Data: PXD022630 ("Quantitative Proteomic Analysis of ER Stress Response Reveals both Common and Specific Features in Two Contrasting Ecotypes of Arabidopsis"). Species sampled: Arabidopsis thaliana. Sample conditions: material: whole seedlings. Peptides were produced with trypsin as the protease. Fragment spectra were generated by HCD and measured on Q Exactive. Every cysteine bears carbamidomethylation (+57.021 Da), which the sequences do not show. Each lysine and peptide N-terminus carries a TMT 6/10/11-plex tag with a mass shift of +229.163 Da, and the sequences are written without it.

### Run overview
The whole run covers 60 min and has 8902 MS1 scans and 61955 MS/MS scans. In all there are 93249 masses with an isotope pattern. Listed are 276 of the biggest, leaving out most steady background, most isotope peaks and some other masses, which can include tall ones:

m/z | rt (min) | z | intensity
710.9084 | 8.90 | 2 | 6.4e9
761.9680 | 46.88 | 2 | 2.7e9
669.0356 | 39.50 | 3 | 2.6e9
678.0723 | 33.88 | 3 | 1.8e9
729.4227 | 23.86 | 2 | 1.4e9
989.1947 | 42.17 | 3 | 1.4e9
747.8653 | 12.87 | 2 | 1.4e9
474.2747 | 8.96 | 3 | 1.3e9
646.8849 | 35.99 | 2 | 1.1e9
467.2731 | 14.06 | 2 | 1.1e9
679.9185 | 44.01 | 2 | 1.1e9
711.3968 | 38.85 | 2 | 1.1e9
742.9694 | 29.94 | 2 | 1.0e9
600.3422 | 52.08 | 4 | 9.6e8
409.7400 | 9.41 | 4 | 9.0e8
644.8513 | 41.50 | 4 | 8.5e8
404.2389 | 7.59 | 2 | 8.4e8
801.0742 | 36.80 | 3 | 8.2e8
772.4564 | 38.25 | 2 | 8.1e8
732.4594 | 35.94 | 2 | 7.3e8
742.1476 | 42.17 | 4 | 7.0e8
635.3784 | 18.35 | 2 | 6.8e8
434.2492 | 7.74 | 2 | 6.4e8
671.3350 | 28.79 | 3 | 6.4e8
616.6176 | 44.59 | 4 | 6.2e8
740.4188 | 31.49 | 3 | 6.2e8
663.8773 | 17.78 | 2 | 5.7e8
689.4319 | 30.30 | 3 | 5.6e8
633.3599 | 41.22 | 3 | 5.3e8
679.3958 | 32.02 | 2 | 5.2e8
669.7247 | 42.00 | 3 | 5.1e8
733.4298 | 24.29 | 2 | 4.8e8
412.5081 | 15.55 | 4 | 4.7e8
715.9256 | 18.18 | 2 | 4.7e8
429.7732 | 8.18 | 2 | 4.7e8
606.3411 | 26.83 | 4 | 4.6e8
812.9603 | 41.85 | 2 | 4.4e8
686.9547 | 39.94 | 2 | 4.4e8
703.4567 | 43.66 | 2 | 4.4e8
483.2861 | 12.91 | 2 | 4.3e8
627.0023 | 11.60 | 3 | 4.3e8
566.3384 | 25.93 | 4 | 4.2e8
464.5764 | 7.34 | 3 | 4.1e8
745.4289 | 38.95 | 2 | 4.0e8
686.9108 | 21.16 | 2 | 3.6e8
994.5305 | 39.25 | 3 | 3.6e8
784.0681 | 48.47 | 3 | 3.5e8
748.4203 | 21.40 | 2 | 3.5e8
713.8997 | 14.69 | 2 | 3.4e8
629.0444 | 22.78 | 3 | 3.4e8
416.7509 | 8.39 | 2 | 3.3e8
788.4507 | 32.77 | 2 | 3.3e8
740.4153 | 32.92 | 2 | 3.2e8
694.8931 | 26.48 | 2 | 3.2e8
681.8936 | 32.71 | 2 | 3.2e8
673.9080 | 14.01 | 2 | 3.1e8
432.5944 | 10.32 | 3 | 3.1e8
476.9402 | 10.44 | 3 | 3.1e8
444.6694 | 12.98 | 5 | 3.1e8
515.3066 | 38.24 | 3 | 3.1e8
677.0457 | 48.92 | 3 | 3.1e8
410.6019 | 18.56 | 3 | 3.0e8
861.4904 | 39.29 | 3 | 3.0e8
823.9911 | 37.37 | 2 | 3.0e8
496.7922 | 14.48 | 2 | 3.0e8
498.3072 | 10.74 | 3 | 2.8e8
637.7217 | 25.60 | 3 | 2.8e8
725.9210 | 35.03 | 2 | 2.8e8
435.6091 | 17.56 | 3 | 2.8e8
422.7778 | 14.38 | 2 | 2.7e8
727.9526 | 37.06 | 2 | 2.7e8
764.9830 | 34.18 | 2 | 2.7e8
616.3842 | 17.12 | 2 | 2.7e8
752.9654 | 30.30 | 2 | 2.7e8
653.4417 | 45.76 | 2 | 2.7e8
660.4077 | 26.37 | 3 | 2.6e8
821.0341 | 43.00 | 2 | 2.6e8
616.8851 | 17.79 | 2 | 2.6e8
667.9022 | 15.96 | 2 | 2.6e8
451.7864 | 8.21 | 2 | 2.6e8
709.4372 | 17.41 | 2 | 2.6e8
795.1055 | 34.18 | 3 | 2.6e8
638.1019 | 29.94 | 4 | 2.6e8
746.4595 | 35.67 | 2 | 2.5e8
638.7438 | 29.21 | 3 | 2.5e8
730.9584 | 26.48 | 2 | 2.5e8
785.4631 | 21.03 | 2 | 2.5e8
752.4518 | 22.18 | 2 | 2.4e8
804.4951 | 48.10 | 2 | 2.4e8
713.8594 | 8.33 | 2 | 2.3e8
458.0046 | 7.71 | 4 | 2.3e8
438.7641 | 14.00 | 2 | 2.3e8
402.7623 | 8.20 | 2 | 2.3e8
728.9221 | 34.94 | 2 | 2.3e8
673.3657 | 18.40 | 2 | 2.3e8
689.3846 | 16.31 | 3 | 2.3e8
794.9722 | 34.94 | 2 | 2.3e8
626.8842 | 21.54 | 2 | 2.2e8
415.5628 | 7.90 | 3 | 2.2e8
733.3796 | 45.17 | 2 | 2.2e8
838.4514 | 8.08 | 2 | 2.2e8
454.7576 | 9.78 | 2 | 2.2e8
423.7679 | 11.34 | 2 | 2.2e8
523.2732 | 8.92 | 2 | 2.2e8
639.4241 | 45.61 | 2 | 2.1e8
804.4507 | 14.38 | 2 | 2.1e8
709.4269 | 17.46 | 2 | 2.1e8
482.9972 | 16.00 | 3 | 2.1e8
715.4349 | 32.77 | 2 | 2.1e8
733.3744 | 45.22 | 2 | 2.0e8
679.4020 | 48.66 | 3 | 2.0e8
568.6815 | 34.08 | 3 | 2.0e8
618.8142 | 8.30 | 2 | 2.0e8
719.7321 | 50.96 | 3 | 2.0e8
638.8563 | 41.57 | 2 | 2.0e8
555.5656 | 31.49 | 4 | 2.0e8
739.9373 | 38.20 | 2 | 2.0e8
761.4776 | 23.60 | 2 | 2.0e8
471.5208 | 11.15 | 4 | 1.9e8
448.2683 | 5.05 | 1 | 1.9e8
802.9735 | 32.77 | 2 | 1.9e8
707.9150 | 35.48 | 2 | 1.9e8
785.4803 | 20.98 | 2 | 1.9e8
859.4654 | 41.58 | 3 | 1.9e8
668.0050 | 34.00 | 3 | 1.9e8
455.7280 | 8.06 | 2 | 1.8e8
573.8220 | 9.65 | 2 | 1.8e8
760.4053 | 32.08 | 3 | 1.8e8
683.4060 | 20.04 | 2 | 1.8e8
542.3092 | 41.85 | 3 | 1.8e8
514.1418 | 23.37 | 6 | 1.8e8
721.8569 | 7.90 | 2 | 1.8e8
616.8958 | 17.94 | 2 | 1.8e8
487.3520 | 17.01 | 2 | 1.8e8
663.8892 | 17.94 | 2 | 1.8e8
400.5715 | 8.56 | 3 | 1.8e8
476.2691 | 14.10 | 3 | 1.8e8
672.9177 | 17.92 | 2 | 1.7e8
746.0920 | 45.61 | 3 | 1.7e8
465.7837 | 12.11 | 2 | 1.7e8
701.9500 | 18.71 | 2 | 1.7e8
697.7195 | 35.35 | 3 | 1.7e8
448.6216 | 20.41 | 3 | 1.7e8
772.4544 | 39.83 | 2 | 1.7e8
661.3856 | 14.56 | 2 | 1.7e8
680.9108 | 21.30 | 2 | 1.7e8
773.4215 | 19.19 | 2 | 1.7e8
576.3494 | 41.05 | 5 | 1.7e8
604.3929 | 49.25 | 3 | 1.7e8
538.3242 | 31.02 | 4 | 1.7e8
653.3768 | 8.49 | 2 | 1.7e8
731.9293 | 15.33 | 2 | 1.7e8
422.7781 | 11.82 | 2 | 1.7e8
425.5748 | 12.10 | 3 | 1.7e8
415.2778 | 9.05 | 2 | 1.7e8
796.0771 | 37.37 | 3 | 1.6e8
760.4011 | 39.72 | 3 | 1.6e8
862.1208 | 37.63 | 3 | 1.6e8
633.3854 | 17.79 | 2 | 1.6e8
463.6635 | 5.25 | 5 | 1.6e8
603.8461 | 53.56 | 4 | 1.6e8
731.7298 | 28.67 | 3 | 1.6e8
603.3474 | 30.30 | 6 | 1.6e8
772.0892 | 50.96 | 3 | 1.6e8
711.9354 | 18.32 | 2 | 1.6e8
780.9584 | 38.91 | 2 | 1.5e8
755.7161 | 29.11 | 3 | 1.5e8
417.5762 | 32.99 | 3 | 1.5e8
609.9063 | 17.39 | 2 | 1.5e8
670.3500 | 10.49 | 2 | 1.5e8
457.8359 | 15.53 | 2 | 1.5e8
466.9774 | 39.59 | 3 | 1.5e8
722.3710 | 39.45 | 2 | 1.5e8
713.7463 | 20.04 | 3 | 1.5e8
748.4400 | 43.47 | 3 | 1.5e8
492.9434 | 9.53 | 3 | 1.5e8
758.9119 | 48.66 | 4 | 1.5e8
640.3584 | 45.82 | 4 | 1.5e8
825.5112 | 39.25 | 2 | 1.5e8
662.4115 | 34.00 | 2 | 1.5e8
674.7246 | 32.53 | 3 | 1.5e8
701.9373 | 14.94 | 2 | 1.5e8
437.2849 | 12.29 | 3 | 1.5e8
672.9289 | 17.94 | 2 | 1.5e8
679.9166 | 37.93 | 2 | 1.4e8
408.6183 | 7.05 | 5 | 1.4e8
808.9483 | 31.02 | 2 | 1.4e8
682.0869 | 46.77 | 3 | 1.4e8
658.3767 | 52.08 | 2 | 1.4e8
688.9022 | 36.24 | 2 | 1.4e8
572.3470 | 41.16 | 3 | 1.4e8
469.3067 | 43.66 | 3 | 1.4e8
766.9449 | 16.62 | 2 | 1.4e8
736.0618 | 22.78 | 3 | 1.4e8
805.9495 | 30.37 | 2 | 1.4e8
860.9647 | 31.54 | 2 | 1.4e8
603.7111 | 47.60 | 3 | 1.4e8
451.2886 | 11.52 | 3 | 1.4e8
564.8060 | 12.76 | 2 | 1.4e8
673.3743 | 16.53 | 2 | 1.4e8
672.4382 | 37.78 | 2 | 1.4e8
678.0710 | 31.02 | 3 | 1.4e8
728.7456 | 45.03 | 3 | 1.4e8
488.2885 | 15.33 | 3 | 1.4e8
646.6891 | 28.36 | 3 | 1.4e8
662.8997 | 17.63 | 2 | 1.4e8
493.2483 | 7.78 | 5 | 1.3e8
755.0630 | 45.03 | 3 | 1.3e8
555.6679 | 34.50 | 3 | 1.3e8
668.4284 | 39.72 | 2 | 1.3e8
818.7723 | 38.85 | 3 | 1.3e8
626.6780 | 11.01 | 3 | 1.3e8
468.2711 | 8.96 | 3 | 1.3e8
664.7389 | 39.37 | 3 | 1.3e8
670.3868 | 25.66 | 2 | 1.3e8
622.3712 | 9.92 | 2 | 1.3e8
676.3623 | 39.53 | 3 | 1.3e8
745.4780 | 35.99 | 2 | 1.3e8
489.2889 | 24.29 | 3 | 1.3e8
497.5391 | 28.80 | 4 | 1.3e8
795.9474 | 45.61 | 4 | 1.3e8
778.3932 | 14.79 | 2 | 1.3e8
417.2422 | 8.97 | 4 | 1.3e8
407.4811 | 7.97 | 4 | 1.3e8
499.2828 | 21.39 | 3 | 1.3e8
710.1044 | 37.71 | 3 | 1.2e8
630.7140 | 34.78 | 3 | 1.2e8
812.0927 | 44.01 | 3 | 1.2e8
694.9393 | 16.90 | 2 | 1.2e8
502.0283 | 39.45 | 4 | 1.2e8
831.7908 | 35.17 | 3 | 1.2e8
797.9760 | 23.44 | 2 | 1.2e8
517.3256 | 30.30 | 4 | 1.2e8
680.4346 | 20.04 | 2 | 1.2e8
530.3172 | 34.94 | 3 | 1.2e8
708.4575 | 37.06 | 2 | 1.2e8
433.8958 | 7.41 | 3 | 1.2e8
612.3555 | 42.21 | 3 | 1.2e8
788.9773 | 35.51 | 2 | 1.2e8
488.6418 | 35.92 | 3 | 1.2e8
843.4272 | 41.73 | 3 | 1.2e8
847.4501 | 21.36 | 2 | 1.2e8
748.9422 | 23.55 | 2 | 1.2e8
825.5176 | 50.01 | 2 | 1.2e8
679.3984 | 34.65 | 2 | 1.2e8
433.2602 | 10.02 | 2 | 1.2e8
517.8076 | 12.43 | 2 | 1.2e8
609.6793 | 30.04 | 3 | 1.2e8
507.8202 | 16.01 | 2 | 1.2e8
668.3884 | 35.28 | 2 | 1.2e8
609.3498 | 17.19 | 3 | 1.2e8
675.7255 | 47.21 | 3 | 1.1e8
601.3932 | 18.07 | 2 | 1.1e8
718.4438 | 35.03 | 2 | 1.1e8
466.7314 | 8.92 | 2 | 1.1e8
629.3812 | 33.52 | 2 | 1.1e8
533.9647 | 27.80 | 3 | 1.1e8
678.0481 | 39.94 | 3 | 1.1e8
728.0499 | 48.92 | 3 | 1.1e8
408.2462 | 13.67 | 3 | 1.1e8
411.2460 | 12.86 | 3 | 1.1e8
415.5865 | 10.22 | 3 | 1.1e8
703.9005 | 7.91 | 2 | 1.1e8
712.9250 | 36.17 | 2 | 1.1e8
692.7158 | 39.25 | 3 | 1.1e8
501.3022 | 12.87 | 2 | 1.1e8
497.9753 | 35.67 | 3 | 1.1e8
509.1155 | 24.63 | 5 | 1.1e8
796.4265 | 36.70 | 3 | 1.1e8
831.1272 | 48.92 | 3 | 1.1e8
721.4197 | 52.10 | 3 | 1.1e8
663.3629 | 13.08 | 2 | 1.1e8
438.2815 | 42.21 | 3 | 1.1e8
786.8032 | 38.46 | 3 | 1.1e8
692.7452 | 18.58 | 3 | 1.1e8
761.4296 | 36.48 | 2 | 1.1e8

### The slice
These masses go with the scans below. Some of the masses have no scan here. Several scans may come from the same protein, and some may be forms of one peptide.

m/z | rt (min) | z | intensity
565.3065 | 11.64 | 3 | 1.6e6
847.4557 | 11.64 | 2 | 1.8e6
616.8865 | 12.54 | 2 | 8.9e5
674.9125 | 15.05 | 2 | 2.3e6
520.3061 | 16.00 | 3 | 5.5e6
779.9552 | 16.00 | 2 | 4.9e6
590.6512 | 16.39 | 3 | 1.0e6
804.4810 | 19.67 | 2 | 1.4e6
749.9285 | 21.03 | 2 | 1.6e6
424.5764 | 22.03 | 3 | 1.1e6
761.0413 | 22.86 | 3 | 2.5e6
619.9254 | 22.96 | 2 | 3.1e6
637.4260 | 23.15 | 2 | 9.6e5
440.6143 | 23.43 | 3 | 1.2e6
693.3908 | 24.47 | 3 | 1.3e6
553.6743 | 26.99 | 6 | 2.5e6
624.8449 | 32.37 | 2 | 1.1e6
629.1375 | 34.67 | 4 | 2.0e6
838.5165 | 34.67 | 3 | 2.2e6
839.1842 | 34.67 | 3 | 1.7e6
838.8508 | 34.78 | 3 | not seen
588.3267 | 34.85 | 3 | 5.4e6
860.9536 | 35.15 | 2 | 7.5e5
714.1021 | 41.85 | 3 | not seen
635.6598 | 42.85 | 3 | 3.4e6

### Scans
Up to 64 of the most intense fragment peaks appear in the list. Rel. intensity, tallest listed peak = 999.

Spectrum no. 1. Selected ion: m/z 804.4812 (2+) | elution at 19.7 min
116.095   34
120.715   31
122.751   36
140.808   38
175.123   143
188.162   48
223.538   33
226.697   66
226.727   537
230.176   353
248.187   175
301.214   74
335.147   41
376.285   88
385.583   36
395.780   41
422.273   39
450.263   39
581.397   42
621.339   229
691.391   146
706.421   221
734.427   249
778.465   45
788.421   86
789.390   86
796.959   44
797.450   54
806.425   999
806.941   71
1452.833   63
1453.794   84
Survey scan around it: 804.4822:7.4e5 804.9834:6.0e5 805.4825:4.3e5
Proposed sequence: no confident match

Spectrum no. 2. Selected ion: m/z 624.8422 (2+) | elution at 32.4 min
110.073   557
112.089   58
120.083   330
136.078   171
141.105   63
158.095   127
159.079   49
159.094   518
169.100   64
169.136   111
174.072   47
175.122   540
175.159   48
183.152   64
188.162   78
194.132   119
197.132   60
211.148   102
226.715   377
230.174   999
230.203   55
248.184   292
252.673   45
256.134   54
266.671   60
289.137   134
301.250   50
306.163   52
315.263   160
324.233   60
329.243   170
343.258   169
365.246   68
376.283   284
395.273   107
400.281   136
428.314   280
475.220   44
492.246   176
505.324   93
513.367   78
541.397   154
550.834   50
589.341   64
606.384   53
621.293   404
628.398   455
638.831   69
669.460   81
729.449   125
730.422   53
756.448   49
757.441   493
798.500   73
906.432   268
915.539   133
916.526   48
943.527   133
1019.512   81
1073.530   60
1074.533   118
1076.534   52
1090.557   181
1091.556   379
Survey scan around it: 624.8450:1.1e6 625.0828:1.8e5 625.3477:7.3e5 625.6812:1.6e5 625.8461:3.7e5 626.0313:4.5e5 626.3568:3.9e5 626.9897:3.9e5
Proposed sequence: IGIDEWMR
Assignment confidence: 0.99
Fragment ions:
m/z 112.089: imm R-17
m/z 158.095: y1-17
m/z 159.094: imm W
m/z 175.122: y1
m/z 230.174: intact tag
m/z 289.137: y2-17
m/z 306.163: y2
m/z 315.263: a1
m/z 343.258: b1
m/z 400.281: b2
m/z 475.220: y3-17
m/z 492.246: y3
m/z 513.367: b3
m/z 621.293: y4
m/z 628.398: b4
m/z 729.449: a5
m/z 757.441: b5
m/z 906.432: y7
m/z 915.539: a6
m/z 943.527: b6

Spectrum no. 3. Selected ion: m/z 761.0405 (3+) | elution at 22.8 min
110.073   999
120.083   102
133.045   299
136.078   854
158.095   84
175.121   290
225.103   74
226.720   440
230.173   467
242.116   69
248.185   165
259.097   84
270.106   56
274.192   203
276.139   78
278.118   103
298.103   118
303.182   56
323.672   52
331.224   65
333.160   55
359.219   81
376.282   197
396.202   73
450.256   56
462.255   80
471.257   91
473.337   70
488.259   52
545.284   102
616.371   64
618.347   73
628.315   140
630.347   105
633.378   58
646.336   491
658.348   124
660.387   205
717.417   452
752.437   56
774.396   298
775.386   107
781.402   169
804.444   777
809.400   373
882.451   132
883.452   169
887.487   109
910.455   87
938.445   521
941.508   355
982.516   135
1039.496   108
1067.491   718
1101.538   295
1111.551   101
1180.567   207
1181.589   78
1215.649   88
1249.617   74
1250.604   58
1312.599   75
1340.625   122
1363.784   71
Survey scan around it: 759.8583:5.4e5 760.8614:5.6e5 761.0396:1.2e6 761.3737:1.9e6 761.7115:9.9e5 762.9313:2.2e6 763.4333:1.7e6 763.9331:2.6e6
Proposed sequence: EEGTYEELCHSGPLFQR
Assignment confidence: 0.99
Fragment ions:
m/z 110.073: imm H
m/z 120.083: imm F
m/z 133.045: imm C(cam)
m/z 136.078: imm Y
m/z 158.095: y1-17
m/z 175.121: y1
m/z 225.103: int. HS
m/z 230.173: intact tag
m/z 242.116: int. SGP
m/z 259.097: int. EE
m/z 270.106: int. CH-28
m/z 276.139: int. FQ
m/z 298.103: int. CH
m/z 303.182: y2
m/z 331.224: a1
m/z 359.219: b1
m/z 450.256: y3
m/z 462.255: y8-18^2
m/z 471.257: y8^2
m/z 488.259: b2
m/z 545.284: b3
m/z 618.347: a4
m/z 628.315: b4-18
m/z 646.336: b4
m/z 660.387: y5
m/z 717.417: y6
m/z 781.402: a5
m/z 804.444: y7
m/z 809.400: b5
m/z 910.455: a6
m/z 938.445: b6
m/z 941.508: y8
m/z 1039.496: a7
m/z 1067.491: b7
m/z 1101.538: y9
m/z 1180.567: b8
m/z 1181.589: b8 iso1
m/z 1312.599: a9
m/z 1340.625: b9

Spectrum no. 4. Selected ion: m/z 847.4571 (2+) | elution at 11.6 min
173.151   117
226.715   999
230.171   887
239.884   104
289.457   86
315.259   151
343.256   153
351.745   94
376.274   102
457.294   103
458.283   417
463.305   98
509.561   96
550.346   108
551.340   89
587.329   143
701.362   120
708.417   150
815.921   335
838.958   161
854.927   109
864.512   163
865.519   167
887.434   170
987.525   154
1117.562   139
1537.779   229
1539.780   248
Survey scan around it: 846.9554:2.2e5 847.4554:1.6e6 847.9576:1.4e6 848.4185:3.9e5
Proposed sequence: IDENEGVSASSK
Assignment confidence: 0.90
Fragment ions:
m/z 230.171: intact tag
m/z 315.259: a1
m/z 343.256: b1
m/z 376.274: y1
m/z 458.283: b2
m/z 463.305: y2
m/z 550.346: y3
m/z 587.329: b3
m/z 701.362: b4
m/z 708.417: y5
m/z 838.958: precursor-17^2
m/z 864.512: y7
m/z 865.519: y7 iso1
m/z 887.434: b6

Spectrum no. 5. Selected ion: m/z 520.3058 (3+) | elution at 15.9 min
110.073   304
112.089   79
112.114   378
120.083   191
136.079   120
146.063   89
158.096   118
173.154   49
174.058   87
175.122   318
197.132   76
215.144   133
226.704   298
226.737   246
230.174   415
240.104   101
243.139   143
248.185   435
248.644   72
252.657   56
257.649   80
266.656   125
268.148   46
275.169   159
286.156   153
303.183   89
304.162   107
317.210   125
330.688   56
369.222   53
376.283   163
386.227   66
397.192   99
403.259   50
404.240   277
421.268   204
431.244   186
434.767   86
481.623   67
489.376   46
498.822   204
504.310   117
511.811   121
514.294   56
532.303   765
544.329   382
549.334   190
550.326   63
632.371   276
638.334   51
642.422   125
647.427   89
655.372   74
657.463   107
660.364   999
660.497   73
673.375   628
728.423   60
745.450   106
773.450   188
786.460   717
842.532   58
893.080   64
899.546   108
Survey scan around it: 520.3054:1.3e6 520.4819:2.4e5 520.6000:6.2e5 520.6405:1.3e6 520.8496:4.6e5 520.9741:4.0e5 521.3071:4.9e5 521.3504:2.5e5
Proposed sequence: SSQQILEIQQR
Assignment confidence: 0.99
Fragment ions:
m/z 112.089: imm R-17
m/z 158.096: y1-17
m/z 175.122: y1
m/z 215.144: int. LE-28
m/z 230.174: intact tag
m/z 243.139: int. LE
m/z 286.156: y2-17
m/z 303.183: y2
m/z 317.210: b1
m/z 386.227: b2-18
m/z 404.240: b2
m/z 431.244: y3
m/z 504.310: a3
m/z 532.303: b3
m/z 544.329: y4
m/z 632.371: a4
m/z 660.364: b4
m/z 673.375: y5
m/z 745.450: a5
m/z 773.450: b5
m/z 786.460: y6
m/z 899.546: y7

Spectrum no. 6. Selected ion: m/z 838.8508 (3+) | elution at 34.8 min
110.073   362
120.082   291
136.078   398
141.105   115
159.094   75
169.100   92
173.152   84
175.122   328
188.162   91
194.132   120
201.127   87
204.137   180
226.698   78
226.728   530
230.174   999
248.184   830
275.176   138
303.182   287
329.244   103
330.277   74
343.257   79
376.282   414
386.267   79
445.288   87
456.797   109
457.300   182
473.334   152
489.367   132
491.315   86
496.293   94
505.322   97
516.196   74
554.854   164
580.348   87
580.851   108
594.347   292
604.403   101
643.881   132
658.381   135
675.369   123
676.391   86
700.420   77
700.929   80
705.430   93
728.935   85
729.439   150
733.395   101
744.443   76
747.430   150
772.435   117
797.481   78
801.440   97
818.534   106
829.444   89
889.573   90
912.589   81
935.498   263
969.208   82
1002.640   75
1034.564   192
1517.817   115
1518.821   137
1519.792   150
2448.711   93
Proposed sequence: KGGPNPVSNTTLATILDK via the M+1 peak
Assignment confidence: 0.95
Fragment ions:
m/z 230.174: intact tag
m/z 376.282: y1
m/z 445.288: y6^2
m/z 456.797: b5^2
m/z 457.300: b5^2 iso1
m/z 491.315: y2
m/z 505.322: b6^2
m/z 554.854: b7^2
m/z 594.347: y9-17^2
m/z 604.403: y3
m/z 744.443: y12-17^2
m/z 747.430: b11-18^2
m/z 818.534: y5
m/z 889.573: y6
m/z 912.589: b5
m/z 1002.640: y7

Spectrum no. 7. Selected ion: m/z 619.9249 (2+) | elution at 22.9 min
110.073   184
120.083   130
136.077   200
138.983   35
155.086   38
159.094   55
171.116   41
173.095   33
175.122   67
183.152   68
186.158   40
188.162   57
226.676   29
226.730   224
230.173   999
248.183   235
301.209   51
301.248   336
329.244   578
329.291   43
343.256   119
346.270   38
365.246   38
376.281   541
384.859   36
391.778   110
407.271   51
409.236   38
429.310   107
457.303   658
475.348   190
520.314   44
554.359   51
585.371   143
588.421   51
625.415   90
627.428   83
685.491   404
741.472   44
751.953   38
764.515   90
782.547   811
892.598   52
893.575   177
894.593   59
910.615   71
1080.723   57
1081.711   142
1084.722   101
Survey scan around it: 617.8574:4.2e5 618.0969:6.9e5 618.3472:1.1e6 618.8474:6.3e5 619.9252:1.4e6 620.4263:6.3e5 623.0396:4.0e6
Proposed sequence: VQPPLVK
Assignment confidence: 0.99
Fragment ions:
m/z 230.173: intact tag
m/z 301.248: a1
m/z 329.244: b1
m/z 343.256: y4^2
m/z 376.281: y1
m/z 391.778: y5^2
m/z 407.271: int. PPLV
m/z 429.310: a2
m/z 457.303: b2
m/z 475.348: y2
m/z 554.359: b3
m/z 685.491: y4
m/z 782.547: y5
m/z 893.575: y6-17
m/z 894.593: y6-17 iso1
m/z 910.615: y6

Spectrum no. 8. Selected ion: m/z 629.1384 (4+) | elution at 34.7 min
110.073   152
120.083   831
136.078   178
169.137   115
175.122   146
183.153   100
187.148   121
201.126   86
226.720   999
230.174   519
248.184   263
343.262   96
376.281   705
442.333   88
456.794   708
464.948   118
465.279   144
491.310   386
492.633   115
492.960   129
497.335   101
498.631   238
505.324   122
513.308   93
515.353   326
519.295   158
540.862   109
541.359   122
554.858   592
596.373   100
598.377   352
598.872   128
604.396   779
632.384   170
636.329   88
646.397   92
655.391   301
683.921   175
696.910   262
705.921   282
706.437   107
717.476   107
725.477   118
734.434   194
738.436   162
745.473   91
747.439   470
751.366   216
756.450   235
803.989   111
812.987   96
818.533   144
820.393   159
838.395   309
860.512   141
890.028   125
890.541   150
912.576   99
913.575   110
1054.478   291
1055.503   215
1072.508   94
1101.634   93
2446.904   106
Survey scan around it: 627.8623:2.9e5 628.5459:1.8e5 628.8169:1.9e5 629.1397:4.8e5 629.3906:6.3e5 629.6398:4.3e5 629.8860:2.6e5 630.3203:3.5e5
Proposed sequence: KGGPNPVSNTTLATILDK
Assignment confidence: 0.99
Fragment ions:
m/z 230.174: intact tag
m/z 376.281: y1
m/z 456.794: b5^2
m/z 491.310: y2
m/z 505.324: b6^2
m/z 554.858: b7^2
m/z 598.377: b8^2
m/z 598.872: b8^2 iso1
m/z 604.396: y3
m/z 646.397: b9-18^2
m/z 655.391: b9^2
m/z 696.910: b10-18^2
m/z 705.921: b10^2
m/z 717.476: y4
m/z 747.439: b11-18^2
m/z 756.450: b11^2
m/z 803.989: b12-18^2
m/z 812.987: b12^2
m/z 818.533: y5
m/z 890.028: b14-18^2
m/z 890.541: b14-18^2 iso1
m/z 912.576: b5
m/z 913.575: b5 iso1

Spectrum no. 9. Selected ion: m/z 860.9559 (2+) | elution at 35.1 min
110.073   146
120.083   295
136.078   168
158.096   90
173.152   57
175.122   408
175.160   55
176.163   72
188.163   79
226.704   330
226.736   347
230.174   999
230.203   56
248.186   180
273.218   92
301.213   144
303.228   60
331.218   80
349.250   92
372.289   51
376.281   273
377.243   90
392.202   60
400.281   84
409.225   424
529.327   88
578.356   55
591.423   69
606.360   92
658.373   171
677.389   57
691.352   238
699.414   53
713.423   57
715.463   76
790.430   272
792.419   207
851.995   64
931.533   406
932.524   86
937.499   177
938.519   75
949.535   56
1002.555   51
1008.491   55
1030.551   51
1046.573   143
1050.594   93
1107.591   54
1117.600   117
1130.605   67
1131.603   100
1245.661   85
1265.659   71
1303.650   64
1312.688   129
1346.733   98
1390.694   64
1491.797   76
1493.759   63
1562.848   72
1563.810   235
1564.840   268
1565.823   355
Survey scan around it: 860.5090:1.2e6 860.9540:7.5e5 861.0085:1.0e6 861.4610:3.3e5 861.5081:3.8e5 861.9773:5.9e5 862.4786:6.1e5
Proposed sequence: TSGSEVFLFDYAR
Assignment confidence: 0.99
Fragment ions:
m/z 120.083: imm F
m/z 136.078: imm Y
m/z 158.096: y1-17
m/z 175.122: y1
m/z 230.174: intact tag
m/z 303.228: a1
m/z 331.218: b1
m/z 392.202: y3-17
m/z 409.225: y3
m/z 691.352: b5
m/z 790.430: b6
m/z 937.499: b7
m/z 1030.551: y8
m/z 1050.594: b8
m/z 1303.650: y11
m/z 1312.688: b10
m/z 1390.694: y12

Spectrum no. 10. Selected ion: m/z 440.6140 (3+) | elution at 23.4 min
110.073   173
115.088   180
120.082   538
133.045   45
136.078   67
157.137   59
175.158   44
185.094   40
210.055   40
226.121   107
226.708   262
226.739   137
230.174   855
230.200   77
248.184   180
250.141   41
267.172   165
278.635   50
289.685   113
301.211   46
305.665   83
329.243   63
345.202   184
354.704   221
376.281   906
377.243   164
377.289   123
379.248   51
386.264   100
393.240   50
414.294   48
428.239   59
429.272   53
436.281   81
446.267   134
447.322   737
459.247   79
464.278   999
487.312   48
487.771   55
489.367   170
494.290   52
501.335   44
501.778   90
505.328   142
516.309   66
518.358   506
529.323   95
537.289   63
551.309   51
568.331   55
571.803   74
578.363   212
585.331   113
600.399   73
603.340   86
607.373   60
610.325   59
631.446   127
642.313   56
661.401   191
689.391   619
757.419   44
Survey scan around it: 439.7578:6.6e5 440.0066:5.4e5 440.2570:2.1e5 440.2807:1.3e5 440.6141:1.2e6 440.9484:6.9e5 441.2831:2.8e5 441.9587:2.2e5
Proposed sequence: FSPQLAAK
Assignment confidence: 0.99
Fragment ions:
m/z 120.082: imm F
m/z 185.094: int. SP
m/z 226.121: int. PQ
m/z 230.174: intact tag
m/z 376.281: y1
m/z 377.243: b1
m/z 377.289: y1 iso1
m/z 436.281: a2
m/z 446.267: b2-18
m/z 447.322: y2
m/z 464.278: b2
m/z 501.335: y3-17
m/z 518.358: y3
m/z 631.446: y4
m/z 661.401: a4
m/z 689.391: b4

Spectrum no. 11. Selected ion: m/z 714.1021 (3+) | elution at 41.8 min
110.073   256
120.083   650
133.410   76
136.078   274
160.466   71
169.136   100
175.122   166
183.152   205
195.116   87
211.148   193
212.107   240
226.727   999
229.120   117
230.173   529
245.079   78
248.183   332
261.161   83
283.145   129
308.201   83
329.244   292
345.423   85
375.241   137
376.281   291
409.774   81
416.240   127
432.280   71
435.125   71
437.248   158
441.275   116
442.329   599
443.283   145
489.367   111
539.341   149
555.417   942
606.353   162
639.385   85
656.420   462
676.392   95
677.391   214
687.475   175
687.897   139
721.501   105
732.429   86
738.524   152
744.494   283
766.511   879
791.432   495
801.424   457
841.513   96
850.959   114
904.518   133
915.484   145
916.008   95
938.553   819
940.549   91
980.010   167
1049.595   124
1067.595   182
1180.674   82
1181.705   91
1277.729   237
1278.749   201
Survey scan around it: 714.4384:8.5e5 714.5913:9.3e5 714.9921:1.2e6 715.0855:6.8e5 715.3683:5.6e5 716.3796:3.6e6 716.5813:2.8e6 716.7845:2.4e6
Proposed sequence: VLLPNPPIEPGQPAISIR
Assignment confidence: 0.99
Fragment ions:
m/z 175.122: y1
m/z 230.173: intact tag
m/z 283.145: int. PGQ
m/z 308.201: int. PPI
m/z 329.244: b1
m/z 375.241: y3
m/z 437.248: int. PPIE
m/z 442.329: b2
m/z 555.417: b3
m/z 639.385: y12^2
m/z 656.420: y6
m/z 687.897: y13^2
m/z 738.524: a5
m/z 766.511: b5
m/z 841.513: y8
m/z 938.553: y9
m/z 1049.595: y10-18
m/z 1067.595: y10
m/z 1180.674: y11
m/z 1277.729: y12
m/z 1278.749: y12 iso1

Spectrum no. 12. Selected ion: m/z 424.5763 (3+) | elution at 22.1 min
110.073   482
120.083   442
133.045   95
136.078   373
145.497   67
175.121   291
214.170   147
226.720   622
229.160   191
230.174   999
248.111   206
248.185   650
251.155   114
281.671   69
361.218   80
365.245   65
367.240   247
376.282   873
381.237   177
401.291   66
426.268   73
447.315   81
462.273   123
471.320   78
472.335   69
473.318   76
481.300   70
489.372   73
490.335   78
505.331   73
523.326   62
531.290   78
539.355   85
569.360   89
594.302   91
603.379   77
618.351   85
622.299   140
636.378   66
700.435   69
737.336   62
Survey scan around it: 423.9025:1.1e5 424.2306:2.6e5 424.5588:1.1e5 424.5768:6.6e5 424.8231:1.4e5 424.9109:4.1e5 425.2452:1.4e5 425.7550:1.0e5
Proposed sequence: none found

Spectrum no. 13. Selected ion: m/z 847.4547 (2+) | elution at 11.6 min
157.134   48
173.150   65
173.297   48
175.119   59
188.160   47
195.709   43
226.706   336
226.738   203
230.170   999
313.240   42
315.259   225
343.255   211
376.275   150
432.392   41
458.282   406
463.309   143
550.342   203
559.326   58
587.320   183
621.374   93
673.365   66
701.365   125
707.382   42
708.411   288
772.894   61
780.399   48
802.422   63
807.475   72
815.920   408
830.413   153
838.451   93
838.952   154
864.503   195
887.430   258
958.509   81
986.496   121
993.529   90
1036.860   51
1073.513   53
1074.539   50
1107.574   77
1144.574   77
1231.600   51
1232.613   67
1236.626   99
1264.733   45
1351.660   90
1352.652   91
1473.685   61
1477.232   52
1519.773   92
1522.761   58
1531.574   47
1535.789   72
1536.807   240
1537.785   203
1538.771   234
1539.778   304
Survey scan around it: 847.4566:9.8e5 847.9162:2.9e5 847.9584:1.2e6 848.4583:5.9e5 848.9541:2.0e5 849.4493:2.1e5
Same precursor as scan 4 and at about the same time. Shared peaks include that scan's b3, b4, b6, y1, y2, y3, y5 and y7.
Proposed sequence: IDENEGVSASSK
Assignment confidence: 0.90
Fragment ions:
m/z 230.170: intact tag
m/z 315.259: a1
m/z 343.255: b1
m/z 376.275: y1
m/z 458.282: b2
m/z 463.309: y2
m/z 550.342: y3
m/z 559.326: a3
m/z 587.320: b3
m/z 621.374: y4
m/z 673.365: a4
m/z 701.365: b4
m/z 708.411: y5
m/z 802.422: a5
m/z 807.475: y6
m/z 830.413: b5
m/z 838.451: precursor-18^2
m/z 838.952: precursor-17^2
m/z 864.503: y7
m/z 887.430: b6
m/z 958.509: a7
m/z 986.496: b7
m/z 993.529: y8
m/z 1073.513: b8
m/z 1107.574: y9
m/z 1144.574: b9
m/z 1231.600: b10
m/z 1232.613: b10 iso1
m/z 1236.626: y10
m/z 1351.660: y11
m/z 1352.652: y11 iso1

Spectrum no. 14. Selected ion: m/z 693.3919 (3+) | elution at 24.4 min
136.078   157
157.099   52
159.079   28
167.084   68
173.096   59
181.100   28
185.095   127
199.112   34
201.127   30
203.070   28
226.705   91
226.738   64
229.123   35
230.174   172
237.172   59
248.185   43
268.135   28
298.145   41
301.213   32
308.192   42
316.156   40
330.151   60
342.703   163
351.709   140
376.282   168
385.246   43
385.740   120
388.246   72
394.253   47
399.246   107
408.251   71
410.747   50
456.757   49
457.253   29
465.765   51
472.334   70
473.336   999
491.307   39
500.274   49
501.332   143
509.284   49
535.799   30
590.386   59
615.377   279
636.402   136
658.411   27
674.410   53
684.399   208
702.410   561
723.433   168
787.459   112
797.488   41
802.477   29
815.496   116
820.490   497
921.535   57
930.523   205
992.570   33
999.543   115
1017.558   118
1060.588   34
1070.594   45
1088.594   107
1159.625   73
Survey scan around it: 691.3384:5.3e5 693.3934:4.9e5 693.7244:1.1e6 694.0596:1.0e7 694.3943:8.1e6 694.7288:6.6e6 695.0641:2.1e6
Proposed sequence: ITGGGSGGTVCVVGRNSLR via the M+2 peak
Assignment confidence: 0.75
Fragment ions:
m/z 230.174: intact tag
m/z 342.703: y6-18^2
m/z 351.709: y6^2
m/z 473.336: a3
m/z 501.332: b3
m/z 615.377: b5
m/z 674.410: a6
m/z 684.399: b6-18
m/z 702.410: b6
m/z 1060.588: y9

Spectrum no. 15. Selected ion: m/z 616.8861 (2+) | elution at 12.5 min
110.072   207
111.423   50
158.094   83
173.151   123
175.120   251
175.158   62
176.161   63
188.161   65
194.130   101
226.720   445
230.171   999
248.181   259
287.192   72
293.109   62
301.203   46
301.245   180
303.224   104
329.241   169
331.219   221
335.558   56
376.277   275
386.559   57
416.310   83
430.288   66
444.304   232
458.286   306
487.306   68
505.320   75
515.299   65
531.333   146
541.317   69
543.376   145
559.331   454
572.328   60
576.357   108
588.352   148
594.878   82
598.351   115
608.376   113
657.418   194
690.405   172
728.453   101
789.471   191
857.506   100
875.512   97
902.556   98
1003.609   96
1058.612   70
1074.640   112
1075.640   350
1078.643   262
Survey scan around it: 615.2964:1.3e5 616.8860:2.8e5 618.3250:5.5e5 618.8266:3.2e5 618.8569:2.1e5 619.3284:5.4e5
Proposed sequence: TIVNAEK
Assignment confidence: 0.90
Fragment ions:
m/z 230.171: intact tag
m/z 303.224: a1
m/z 331.219: b1
m/z 376.277: y1
m/z 416.310: a2
m/z 444.304: b2
m/z 487.306: y2-18
m/z 505.320: y2
m/z 543.376: b3
m/z 559.331: y3-17
m/z 576.357: y3
m/z 608.376: precursor-17^2
m/z 657.418: b4
m/z 690.405: y4
m/z 728.453: b5
m/z 789.471: y5
m/z 857.506: b6
m/z 902.556: y6

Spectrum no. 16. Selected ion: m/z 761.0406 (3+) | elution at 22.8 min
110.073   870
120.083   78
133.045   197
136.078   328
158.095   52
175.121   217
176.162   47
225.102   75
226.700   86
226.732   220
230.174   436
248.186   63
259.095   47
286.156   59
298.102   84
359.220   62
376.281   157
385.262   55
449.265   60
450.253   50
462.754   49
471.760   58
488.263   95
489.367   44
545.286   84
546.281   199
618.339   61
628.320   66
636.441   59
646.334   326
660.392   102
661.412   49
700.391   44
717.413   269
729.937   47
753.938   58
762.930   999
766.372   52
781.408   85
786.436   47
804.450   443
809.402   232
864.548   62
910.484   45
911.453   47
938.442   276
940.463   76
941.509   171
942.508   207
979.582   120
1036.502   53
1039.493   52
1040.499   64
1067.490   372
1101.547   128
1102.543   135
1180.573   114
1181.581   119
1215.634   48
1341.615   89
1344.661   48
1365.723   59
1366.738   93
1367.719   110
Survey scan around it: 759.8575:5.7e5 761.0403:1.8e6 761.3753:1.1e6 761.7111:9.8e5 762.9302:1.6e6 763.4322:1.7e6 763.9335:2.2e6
Same precursor as scan 3 and at about the same time. Recurring here: scan 3's b8, y1, y3, y5, y6, y7, y8 and y9.
Proposed sequence: EEGTYEELCHSGPLFQR
Assignment confidence: 0.99
Fragment ions:
m/z 110.073: imm H
m/z 120.083: imm F
m/z 133.045: imm C(cam)
m/z 136.078: imm Y
m/z 158.095: y1-17
m/z 175.121: y1
m/z 225.102: int. HS
m/z 230.174: intact tag
m/z 259.095: int. EE
m/z 286.156: y2-17
m/z 298.102: int. CH
m/z 359.220: b1
m/z 450.253: y3
m/z 488.263: b2
m/z 545.286: b3
m/z 618.339: a4
m/z 628.320: b4-18
m/z 646.334: b4
m/z 660.392: y5
m/z 700.391: y6-17
m/z 717.413: y6
m/z 781.408: a5
m/z 786.436: y7-18
m/z 804.450: y7
m/z 809.402: b5
m/z 938.442: b6
m/z 941.509: y8
m/z 1039.493: a7
m/z 1040.499: a7 iso1
m/z 1067.490: b7
m/z 1101.547: y9
m/z 1102.543: y9 iso1
m/z 1180.573: b8
m/z 1181.581: b8 iso1

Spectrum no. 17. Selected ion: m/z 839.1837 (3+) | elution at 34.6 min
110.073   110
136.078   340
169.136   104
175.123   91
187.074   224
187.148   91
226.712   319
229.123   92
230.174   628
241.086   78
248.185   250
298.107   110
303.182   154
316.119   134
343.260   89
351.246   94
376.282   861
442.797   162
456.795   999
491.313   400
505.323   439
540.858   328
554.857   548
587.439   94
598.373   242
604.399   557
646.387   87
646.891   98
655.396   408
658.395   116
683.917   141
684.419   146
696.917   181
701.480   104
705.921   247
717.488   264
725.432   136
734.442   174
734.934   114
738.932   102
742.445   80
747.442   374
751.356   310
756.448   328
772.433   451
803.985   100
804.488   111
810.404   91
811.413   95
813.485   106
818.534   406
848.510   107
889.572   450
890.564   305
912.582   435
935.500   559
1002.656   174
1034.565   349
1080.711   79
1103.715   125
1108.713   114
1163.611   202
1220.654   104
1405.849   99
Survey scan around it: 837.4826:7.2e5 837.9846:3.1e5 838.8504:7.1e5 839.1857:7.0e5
Proposed sequence: KGGPNPVSNTTLATILDK via the M+2 peak
Assignment confidence: 0.99
Fragment ions:
m/z 229.123: int. LD
m/z 230.174: intact tag
m/z 351.246: b3^2
m/z 376.282: y1
m/z 456.795: b5^2
m/z 491.313: y2
m/z 505.323: b6^2
m/z 554.857: b7^2
m/z 587.439: b1
m/z 598.373: b8^2
m/z 604.399: y3
m/z 646.387: b9-18^2
m/z 646.891: b9-17^2
m/z 655.396: b9^2
m/z 696.917: b10-18^2
m/z 701.480: b3
m/z 705.921: b10^2
m/z 717.488: y4
m/z 747.442: b11-18^2
m/z 756.448: b11^2
m/z 803.985: b12-18^2
m/z 804.488: b12-18^2 iso1
m/z 818.534: y5
m/z 848.510: b13^2
m/z 889.572: y6
m/z 890.564: y6 iso1
m/z 912.582: b5
m/z 1002.656: y7
m/z 1080.711: a7
m/z 1103.715: y8
m/z 1108.713: b7
m/z 1405.849: y11

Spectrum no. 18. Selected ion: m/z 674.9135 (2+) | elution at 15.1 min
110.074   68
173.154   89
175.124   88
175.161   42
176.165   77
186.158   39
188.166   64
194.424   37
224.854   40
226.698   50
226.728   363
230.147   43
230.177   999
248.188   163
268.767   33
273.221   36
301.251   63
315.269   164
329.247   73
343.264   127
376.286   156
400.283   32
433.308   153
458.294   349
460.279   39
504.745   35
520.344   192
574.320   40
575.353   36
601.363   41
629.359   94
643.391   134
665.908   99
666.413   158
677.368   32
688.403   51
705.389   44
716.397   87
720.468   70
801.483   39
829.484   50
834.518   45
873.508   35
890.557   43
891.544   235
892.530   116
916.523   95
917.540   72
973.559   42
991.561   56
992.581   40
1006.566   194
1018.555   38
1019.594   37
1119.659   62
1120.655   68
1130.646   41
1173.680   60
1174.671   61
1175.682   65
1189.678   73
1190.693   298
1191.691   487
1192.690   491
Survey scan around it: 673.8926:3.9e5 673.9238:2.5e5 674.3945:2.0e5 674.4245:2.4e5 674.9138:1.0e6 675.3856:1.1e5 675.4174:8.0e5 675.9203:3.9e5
Proposed sequence: IDGNSLSGK
Assignment confidence: 0.99
Fragment ions:
m/z 230.177: intact tag
m/z 315.269: a1
m/z 343.264: b1
m/z 376.286: y1
m/z 433.308: y2
m/z 458.294: b2
m/z 520.344: y3
m/z 601.363: a4
m/z 629.359: b4
m/z 665.908: precursor-18^2
m/z 666.413: precursor-18^2 iso1
m/z 688.403: a5
m/z 716.397: b5
m/z 720.468: y5
m/z 801.483: a6
m/z 829.484: b6
m/z 834.518: y6
m/z 916.523: b7
m/z 917.540: b7 iso1
m/z 1006.566: y8

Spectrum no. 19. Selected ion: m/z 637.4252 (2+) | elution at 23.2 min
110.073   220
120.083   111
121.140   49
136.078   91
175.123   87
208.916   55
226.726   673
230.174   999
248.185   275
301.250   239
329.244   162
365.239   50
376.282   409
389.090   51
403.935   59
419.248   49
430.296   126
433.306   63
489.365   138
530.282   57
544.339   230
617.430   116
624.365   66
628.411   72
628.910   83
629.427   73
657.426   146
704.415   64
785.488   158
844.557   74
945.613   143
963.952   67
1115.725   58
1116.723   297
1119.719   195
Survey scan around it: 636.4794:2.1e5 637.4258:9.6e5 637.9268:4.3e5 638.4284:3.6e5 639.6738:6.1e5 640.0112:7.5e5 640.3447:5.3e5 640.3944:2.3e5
Proposed sequence: VTNIQLK
Assignment confidence: 0.95
Fragment ions:
m/z 230.174: intact tag
m/z 301.250: a1
m/z 329.244: b1
m/z 376.282: y1
m/z 430.296: b2
m/z 489.365: y2
m/z 544.339: b3
m/z 617.430: y3
m/z 628.910: precursor-17^2
m/z 629.427: a4
m/z 657.426: b4
m/z 785.488: b5
m/z 844.557: y5
m/z 945.613: y6

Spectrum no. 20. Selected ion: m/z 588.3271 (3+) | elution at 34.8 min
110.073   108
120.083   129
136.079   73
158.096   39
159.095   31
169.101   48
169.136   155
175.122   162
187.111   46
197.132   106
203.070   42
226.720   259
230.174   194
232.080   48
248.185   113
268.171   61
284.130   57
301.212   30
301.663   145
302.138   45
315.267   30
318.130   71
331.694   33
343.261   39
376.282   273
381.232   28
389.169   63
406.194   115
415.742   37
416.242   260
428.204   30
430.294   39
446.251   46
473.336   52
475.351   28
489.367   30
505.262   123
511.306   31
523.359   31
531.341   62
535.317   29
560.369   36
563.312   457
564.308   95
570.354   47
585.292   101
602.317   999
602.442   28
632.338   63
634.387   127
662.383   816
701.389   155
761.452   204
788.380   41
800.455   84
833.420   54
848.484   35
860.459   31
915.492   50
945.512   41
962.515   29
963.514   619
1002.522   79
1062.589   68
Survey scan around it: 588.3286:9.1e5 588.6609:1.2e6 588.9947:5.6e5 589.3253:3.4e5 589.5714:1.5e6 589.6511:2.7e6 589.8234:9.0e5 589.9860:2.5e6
Proposed sequence: ADFVVSDVVPVACR
Assignment confidence: 0.99
Fragment ions:
m/z 120.083: imm F
m/z 158.096: y1-17
m/z 169.101: int. VS-18
m/z 169.136: int. VP-28
m/z 175.122: y1
m/z 187.111: int. VS
m/z 197.132: int. VP
m/z 203.070: int. SD
m/z 230.174: intact tag
m/z 232.080: int. AC
m/z 268.171: int. PVA
m/z 284.130: int. VSD-18
m/z 301.212: b1
m/z 301.663: y5^2
m/z 302.138: int. VSD
m/z 318.130: y2-17
m/z 389.169: y3-17
m/z 406.194: y3
m/z 416.242: b2
m/z 428.204: int. PVAC
m/z 505.262: y4
m/z 535.317: a3
m/z 563.312: b3
m/z 564.308: b3 iso1
m/z 585.292: y5-17
m/z 602.317: y5
m/z 634.387: a4
m/z 662.383: b4
m/z 701.389: y6
m/z 761.452: b5
m/z 800.455: y7
m/z 848.484: b6
m/z 915.492: y8
m/z 945.512: b7-18
m/z 963.514: b7
m/z 1002.522: y9
m/z 1062.589: b8

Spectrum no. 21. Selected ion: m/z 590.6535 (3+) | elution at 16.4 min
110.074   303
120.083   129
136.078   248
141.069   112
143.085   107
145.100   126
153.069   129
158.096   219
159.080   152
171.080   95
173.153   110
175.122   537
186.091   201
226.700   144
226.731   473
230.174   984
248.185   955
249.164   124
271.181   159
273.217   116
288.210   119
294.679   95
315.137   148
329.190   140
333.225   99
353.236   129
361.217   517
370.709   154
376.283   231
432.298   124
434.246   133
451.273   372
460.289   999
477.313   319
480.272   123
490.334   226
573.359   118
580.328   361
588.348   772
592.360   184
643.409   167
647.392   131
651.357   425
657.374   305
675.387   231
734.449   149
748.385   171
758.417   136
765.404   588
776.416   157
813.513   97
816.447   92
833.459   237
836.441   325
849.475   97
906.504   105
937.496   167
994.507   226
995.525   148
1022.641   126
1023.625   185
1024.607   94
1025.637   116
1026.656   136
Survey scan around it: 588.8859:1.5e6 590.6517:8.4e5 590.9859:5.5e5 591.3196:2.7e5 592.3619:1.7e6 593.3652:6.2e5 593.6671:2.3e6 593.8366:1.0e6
Proposed sequence: MVQSTGTANAEYLR
Assignment confidence: 0.99
Fragment ions:
m/z 136.078: imm Y
m/z 141.069: int. TG-18
m/z 158.096: y1-17
m/z 159.080: int. TG
m/z 175.122: y1
m/z 186.091: int. AN
m/z 230.174: intact tag
m/z 271.181: y2-17
m/z 288.210: y2
m/z 315.137: int. NAE
m/z 333.225: a1
m/z 361.217: b1
m/z 432.298: a2
m/z 434.246: y3-17
m/z 451.273: y3
m/z 460.289: b2
m/z 580.328: y4
m/z 588.348: b3
m/z 647.392: a4
m/z 651.357: y5
m/z 657.374: b4-18
m/z 675.387: b4
m/z 748.385: y6-17
m/z 758.417: b5-18
m/z 765.404: y6
m/z 776.416: b5
m/z 833.459: b6
m/z 836.441: y7
m/z 937.496: y8
m/z 994.507: y9
m/z 995.525: y9 iso1

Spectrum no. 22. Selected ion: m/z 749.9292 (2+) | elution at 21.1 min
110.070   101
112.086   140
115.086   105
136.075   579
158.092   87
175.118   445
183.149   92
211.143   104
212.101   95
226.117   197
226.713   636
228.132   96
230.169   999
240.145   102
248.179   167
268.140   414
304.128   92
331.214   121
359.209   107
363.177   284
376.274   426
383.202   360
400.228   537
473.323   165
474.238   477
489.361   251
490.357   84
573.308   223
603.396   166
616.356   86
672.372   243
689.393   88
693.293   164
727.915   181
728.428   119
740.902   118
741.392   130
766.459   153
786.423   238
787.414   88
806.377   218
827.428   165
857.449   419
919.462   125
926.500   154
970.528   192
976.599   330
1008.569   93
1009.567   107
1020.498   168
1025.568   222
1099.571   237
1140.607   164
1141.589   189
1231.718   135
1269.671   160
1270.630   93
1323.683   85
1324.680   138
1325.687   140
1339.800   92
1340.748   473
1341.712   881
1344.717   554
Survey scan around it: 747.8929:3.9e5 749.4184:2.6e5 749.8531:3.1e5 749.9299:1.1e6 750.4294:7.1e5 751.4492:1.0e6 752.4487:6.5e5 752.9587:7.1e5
Proposed sequence: EDVVNALEPQR
Assignment confidence: 0.90
Fragment ions:
m/z 112.086: imm R-17
m/z 158.092: y1-17
m/z 175.118: y1
m/z 230.169: intact tag
m/z 331.214: a1
m/z 359.209: b1
m/z 383.202: y3-17
m/z 400.228: y3
m/z 474.238: b2
m/z 573.308: b3
m/z 672.372: b4
m/z 740.902: precursor-18^2
m/z 741.392: precursor-17^2
m/z 786.423: b5
m/z 787.414: b5 iso1
m/z 827.428: y7
m/z 857.449: b6
m/z 926.500: y8
m/z 970.528: b7
m/z 1025.568: y9
m/z 1099.571: b8
m/z 1140.607: y10
m/z 1324.680: b10
m/z 1325.687: b10 iso1

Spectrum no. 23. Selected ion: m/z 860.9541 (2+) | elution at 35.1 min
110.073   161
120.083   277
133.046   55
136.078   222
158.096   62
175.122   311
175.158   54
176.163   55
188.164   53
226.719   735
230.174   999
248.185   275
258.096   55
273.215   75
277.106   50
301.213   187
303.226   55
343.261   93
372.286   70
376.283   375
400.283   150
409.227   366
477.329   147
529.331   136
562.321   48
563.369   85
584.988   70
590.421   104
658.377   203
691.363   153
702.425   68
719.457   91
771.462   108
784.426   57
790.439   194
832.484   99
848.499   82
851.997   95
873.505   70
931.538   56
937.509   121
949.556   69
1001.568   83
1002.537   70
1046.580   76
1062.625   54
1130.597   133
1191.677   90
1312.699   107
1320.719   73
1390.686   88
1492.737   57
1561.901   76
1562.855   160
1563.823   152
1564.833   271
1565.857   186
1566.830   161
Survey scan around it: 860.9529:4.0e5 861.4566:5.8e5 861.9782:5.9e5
The same precursor as scan 9 and at about the same time. Shared peaks include that scan's b5, b6, b7, b10, y1, y3 and y12.
Proposed sequence: TSGSEVFLFDYAR
Assignment confidence: 0.99
Fragment ions:
m/z 120.083: imm F
m/z 136.078: imm Y
m/z 158.096: y1-17
m/z 175.122: y1
m/z 230.174: intact tag
m/z 303.226: a1
m/z 409.227: y3
m/z 562.321: b4
m/z 691.363: b5
m/z 784.426: y6
m/z 790.439: b6
m/z 937.509: b7
m/z 1312.699: b10
m/z 1390.686: y12

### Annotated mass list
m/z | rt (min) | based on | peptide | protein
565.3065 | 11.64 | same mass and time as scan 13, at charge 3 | IDENEGVSASSK | ARA1
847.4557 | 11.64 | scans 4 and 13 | IDENEGVSASSK | ARA1
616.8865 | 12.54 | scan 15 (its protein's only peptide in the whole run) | TIVNAEK | RPS15AB (rests on one peptide)
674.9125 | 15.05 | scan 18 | IDGNSLSGK | At1g53430 (or a close relative)
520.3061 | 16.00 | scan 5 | SSQQILEIQQR | ARA1
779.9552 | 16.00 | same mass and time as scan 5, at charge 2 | SSQQILEIQQR | ARA1
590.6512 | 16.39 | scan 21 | MVQSTGTANAEYLR | ABCC1
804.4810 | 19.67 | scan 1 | not assigned | -
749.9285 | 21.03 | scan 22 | EDVVNALEPQR | NDA1
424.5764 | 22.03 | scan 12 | not assigned | -
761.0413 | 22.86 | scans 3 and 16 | EEGTYEELCHSGPLFQR | ABCC1
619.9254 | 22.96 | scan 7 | VQPPLVK | At1g53430 (or a close relative)
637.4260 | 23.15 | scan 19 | VTNIQLK | At1g53430
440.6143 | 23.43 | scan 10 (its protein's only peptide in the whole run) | FSPQLAAK | PRA1A1 (rests on one peptide)
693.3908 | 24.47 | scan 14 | ITGGGSGGTVCVVGRNSLR via the M+2 peak (uncertain) | ARA1, if the peptide is right
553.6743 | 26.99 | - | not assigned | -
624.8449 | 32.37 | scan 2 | IGIDEWMR | NDA1 (or a close relative)
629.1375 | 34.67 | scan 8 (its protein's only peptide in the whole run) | KGGPNPVSNTTLATILDK | At2g25830 (rests on one peptide)
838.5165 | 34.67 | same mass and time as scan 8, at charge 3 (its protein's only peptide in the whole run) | KGGPNPVSNTTLATILDK | At2g25830 (rests on one peptide)
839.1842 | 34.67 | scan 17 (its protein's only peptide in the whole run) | KGGPNPVSNTTLATILDK via the M+2 peak | At2g25830 (rests on one peptide)
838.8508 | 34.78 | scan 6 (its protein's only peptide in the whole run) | KGGPNPVSNTTLATILDK via the M+1 peak | At2g25830 (rests on one peptide)
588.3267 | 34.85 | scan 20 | ADFVVSDVVPVACR | ARA1
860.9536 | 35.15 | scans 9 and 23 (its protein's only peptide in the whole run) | TSGSEVFLFDYAR | MSI3 (rests on one peptide)
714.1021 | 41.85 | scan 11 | VLLPNPPIEPGQPAISIR | ABCC1
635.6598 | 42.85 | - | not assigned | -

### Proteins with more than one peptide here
- Scans 2 and 22: 2 peptides of Internal alternative NAD(P)H-ubiquinone oxidoreductase A1, mitochondrial (NDA1, Q8GWA1). These scans cover residues 51-61 and 363-370 of its 510 residues. 1 of the peptides could also come from a close relative.
- Scans 3, 11, 16 and 21: 3 peptides of ABC transporter C family member 1 (ABCC1, Q9C8G9). These scans cover residues 600-617, 818-834 and 1469-1482 of its 1622 residues.
- Scans 4, 5, 13 and 20: 3 peptides of L-arabinokinase (ARA1, O23461). These scans cover residues 53-64, 169-182 and 996-1006 of its 1039 residues. Scan 14 may belong here too.
- Scans 7, 18 and 19: 3 peptides of Probable LRR receptor-like serine/threonine-protein kinase At1g53430 (At1g53430, C0LGG8). These scans cover residues 92-98, 216-224 and 946-952 of its 1038 residues. 2 of the peptides could also come from a close relative.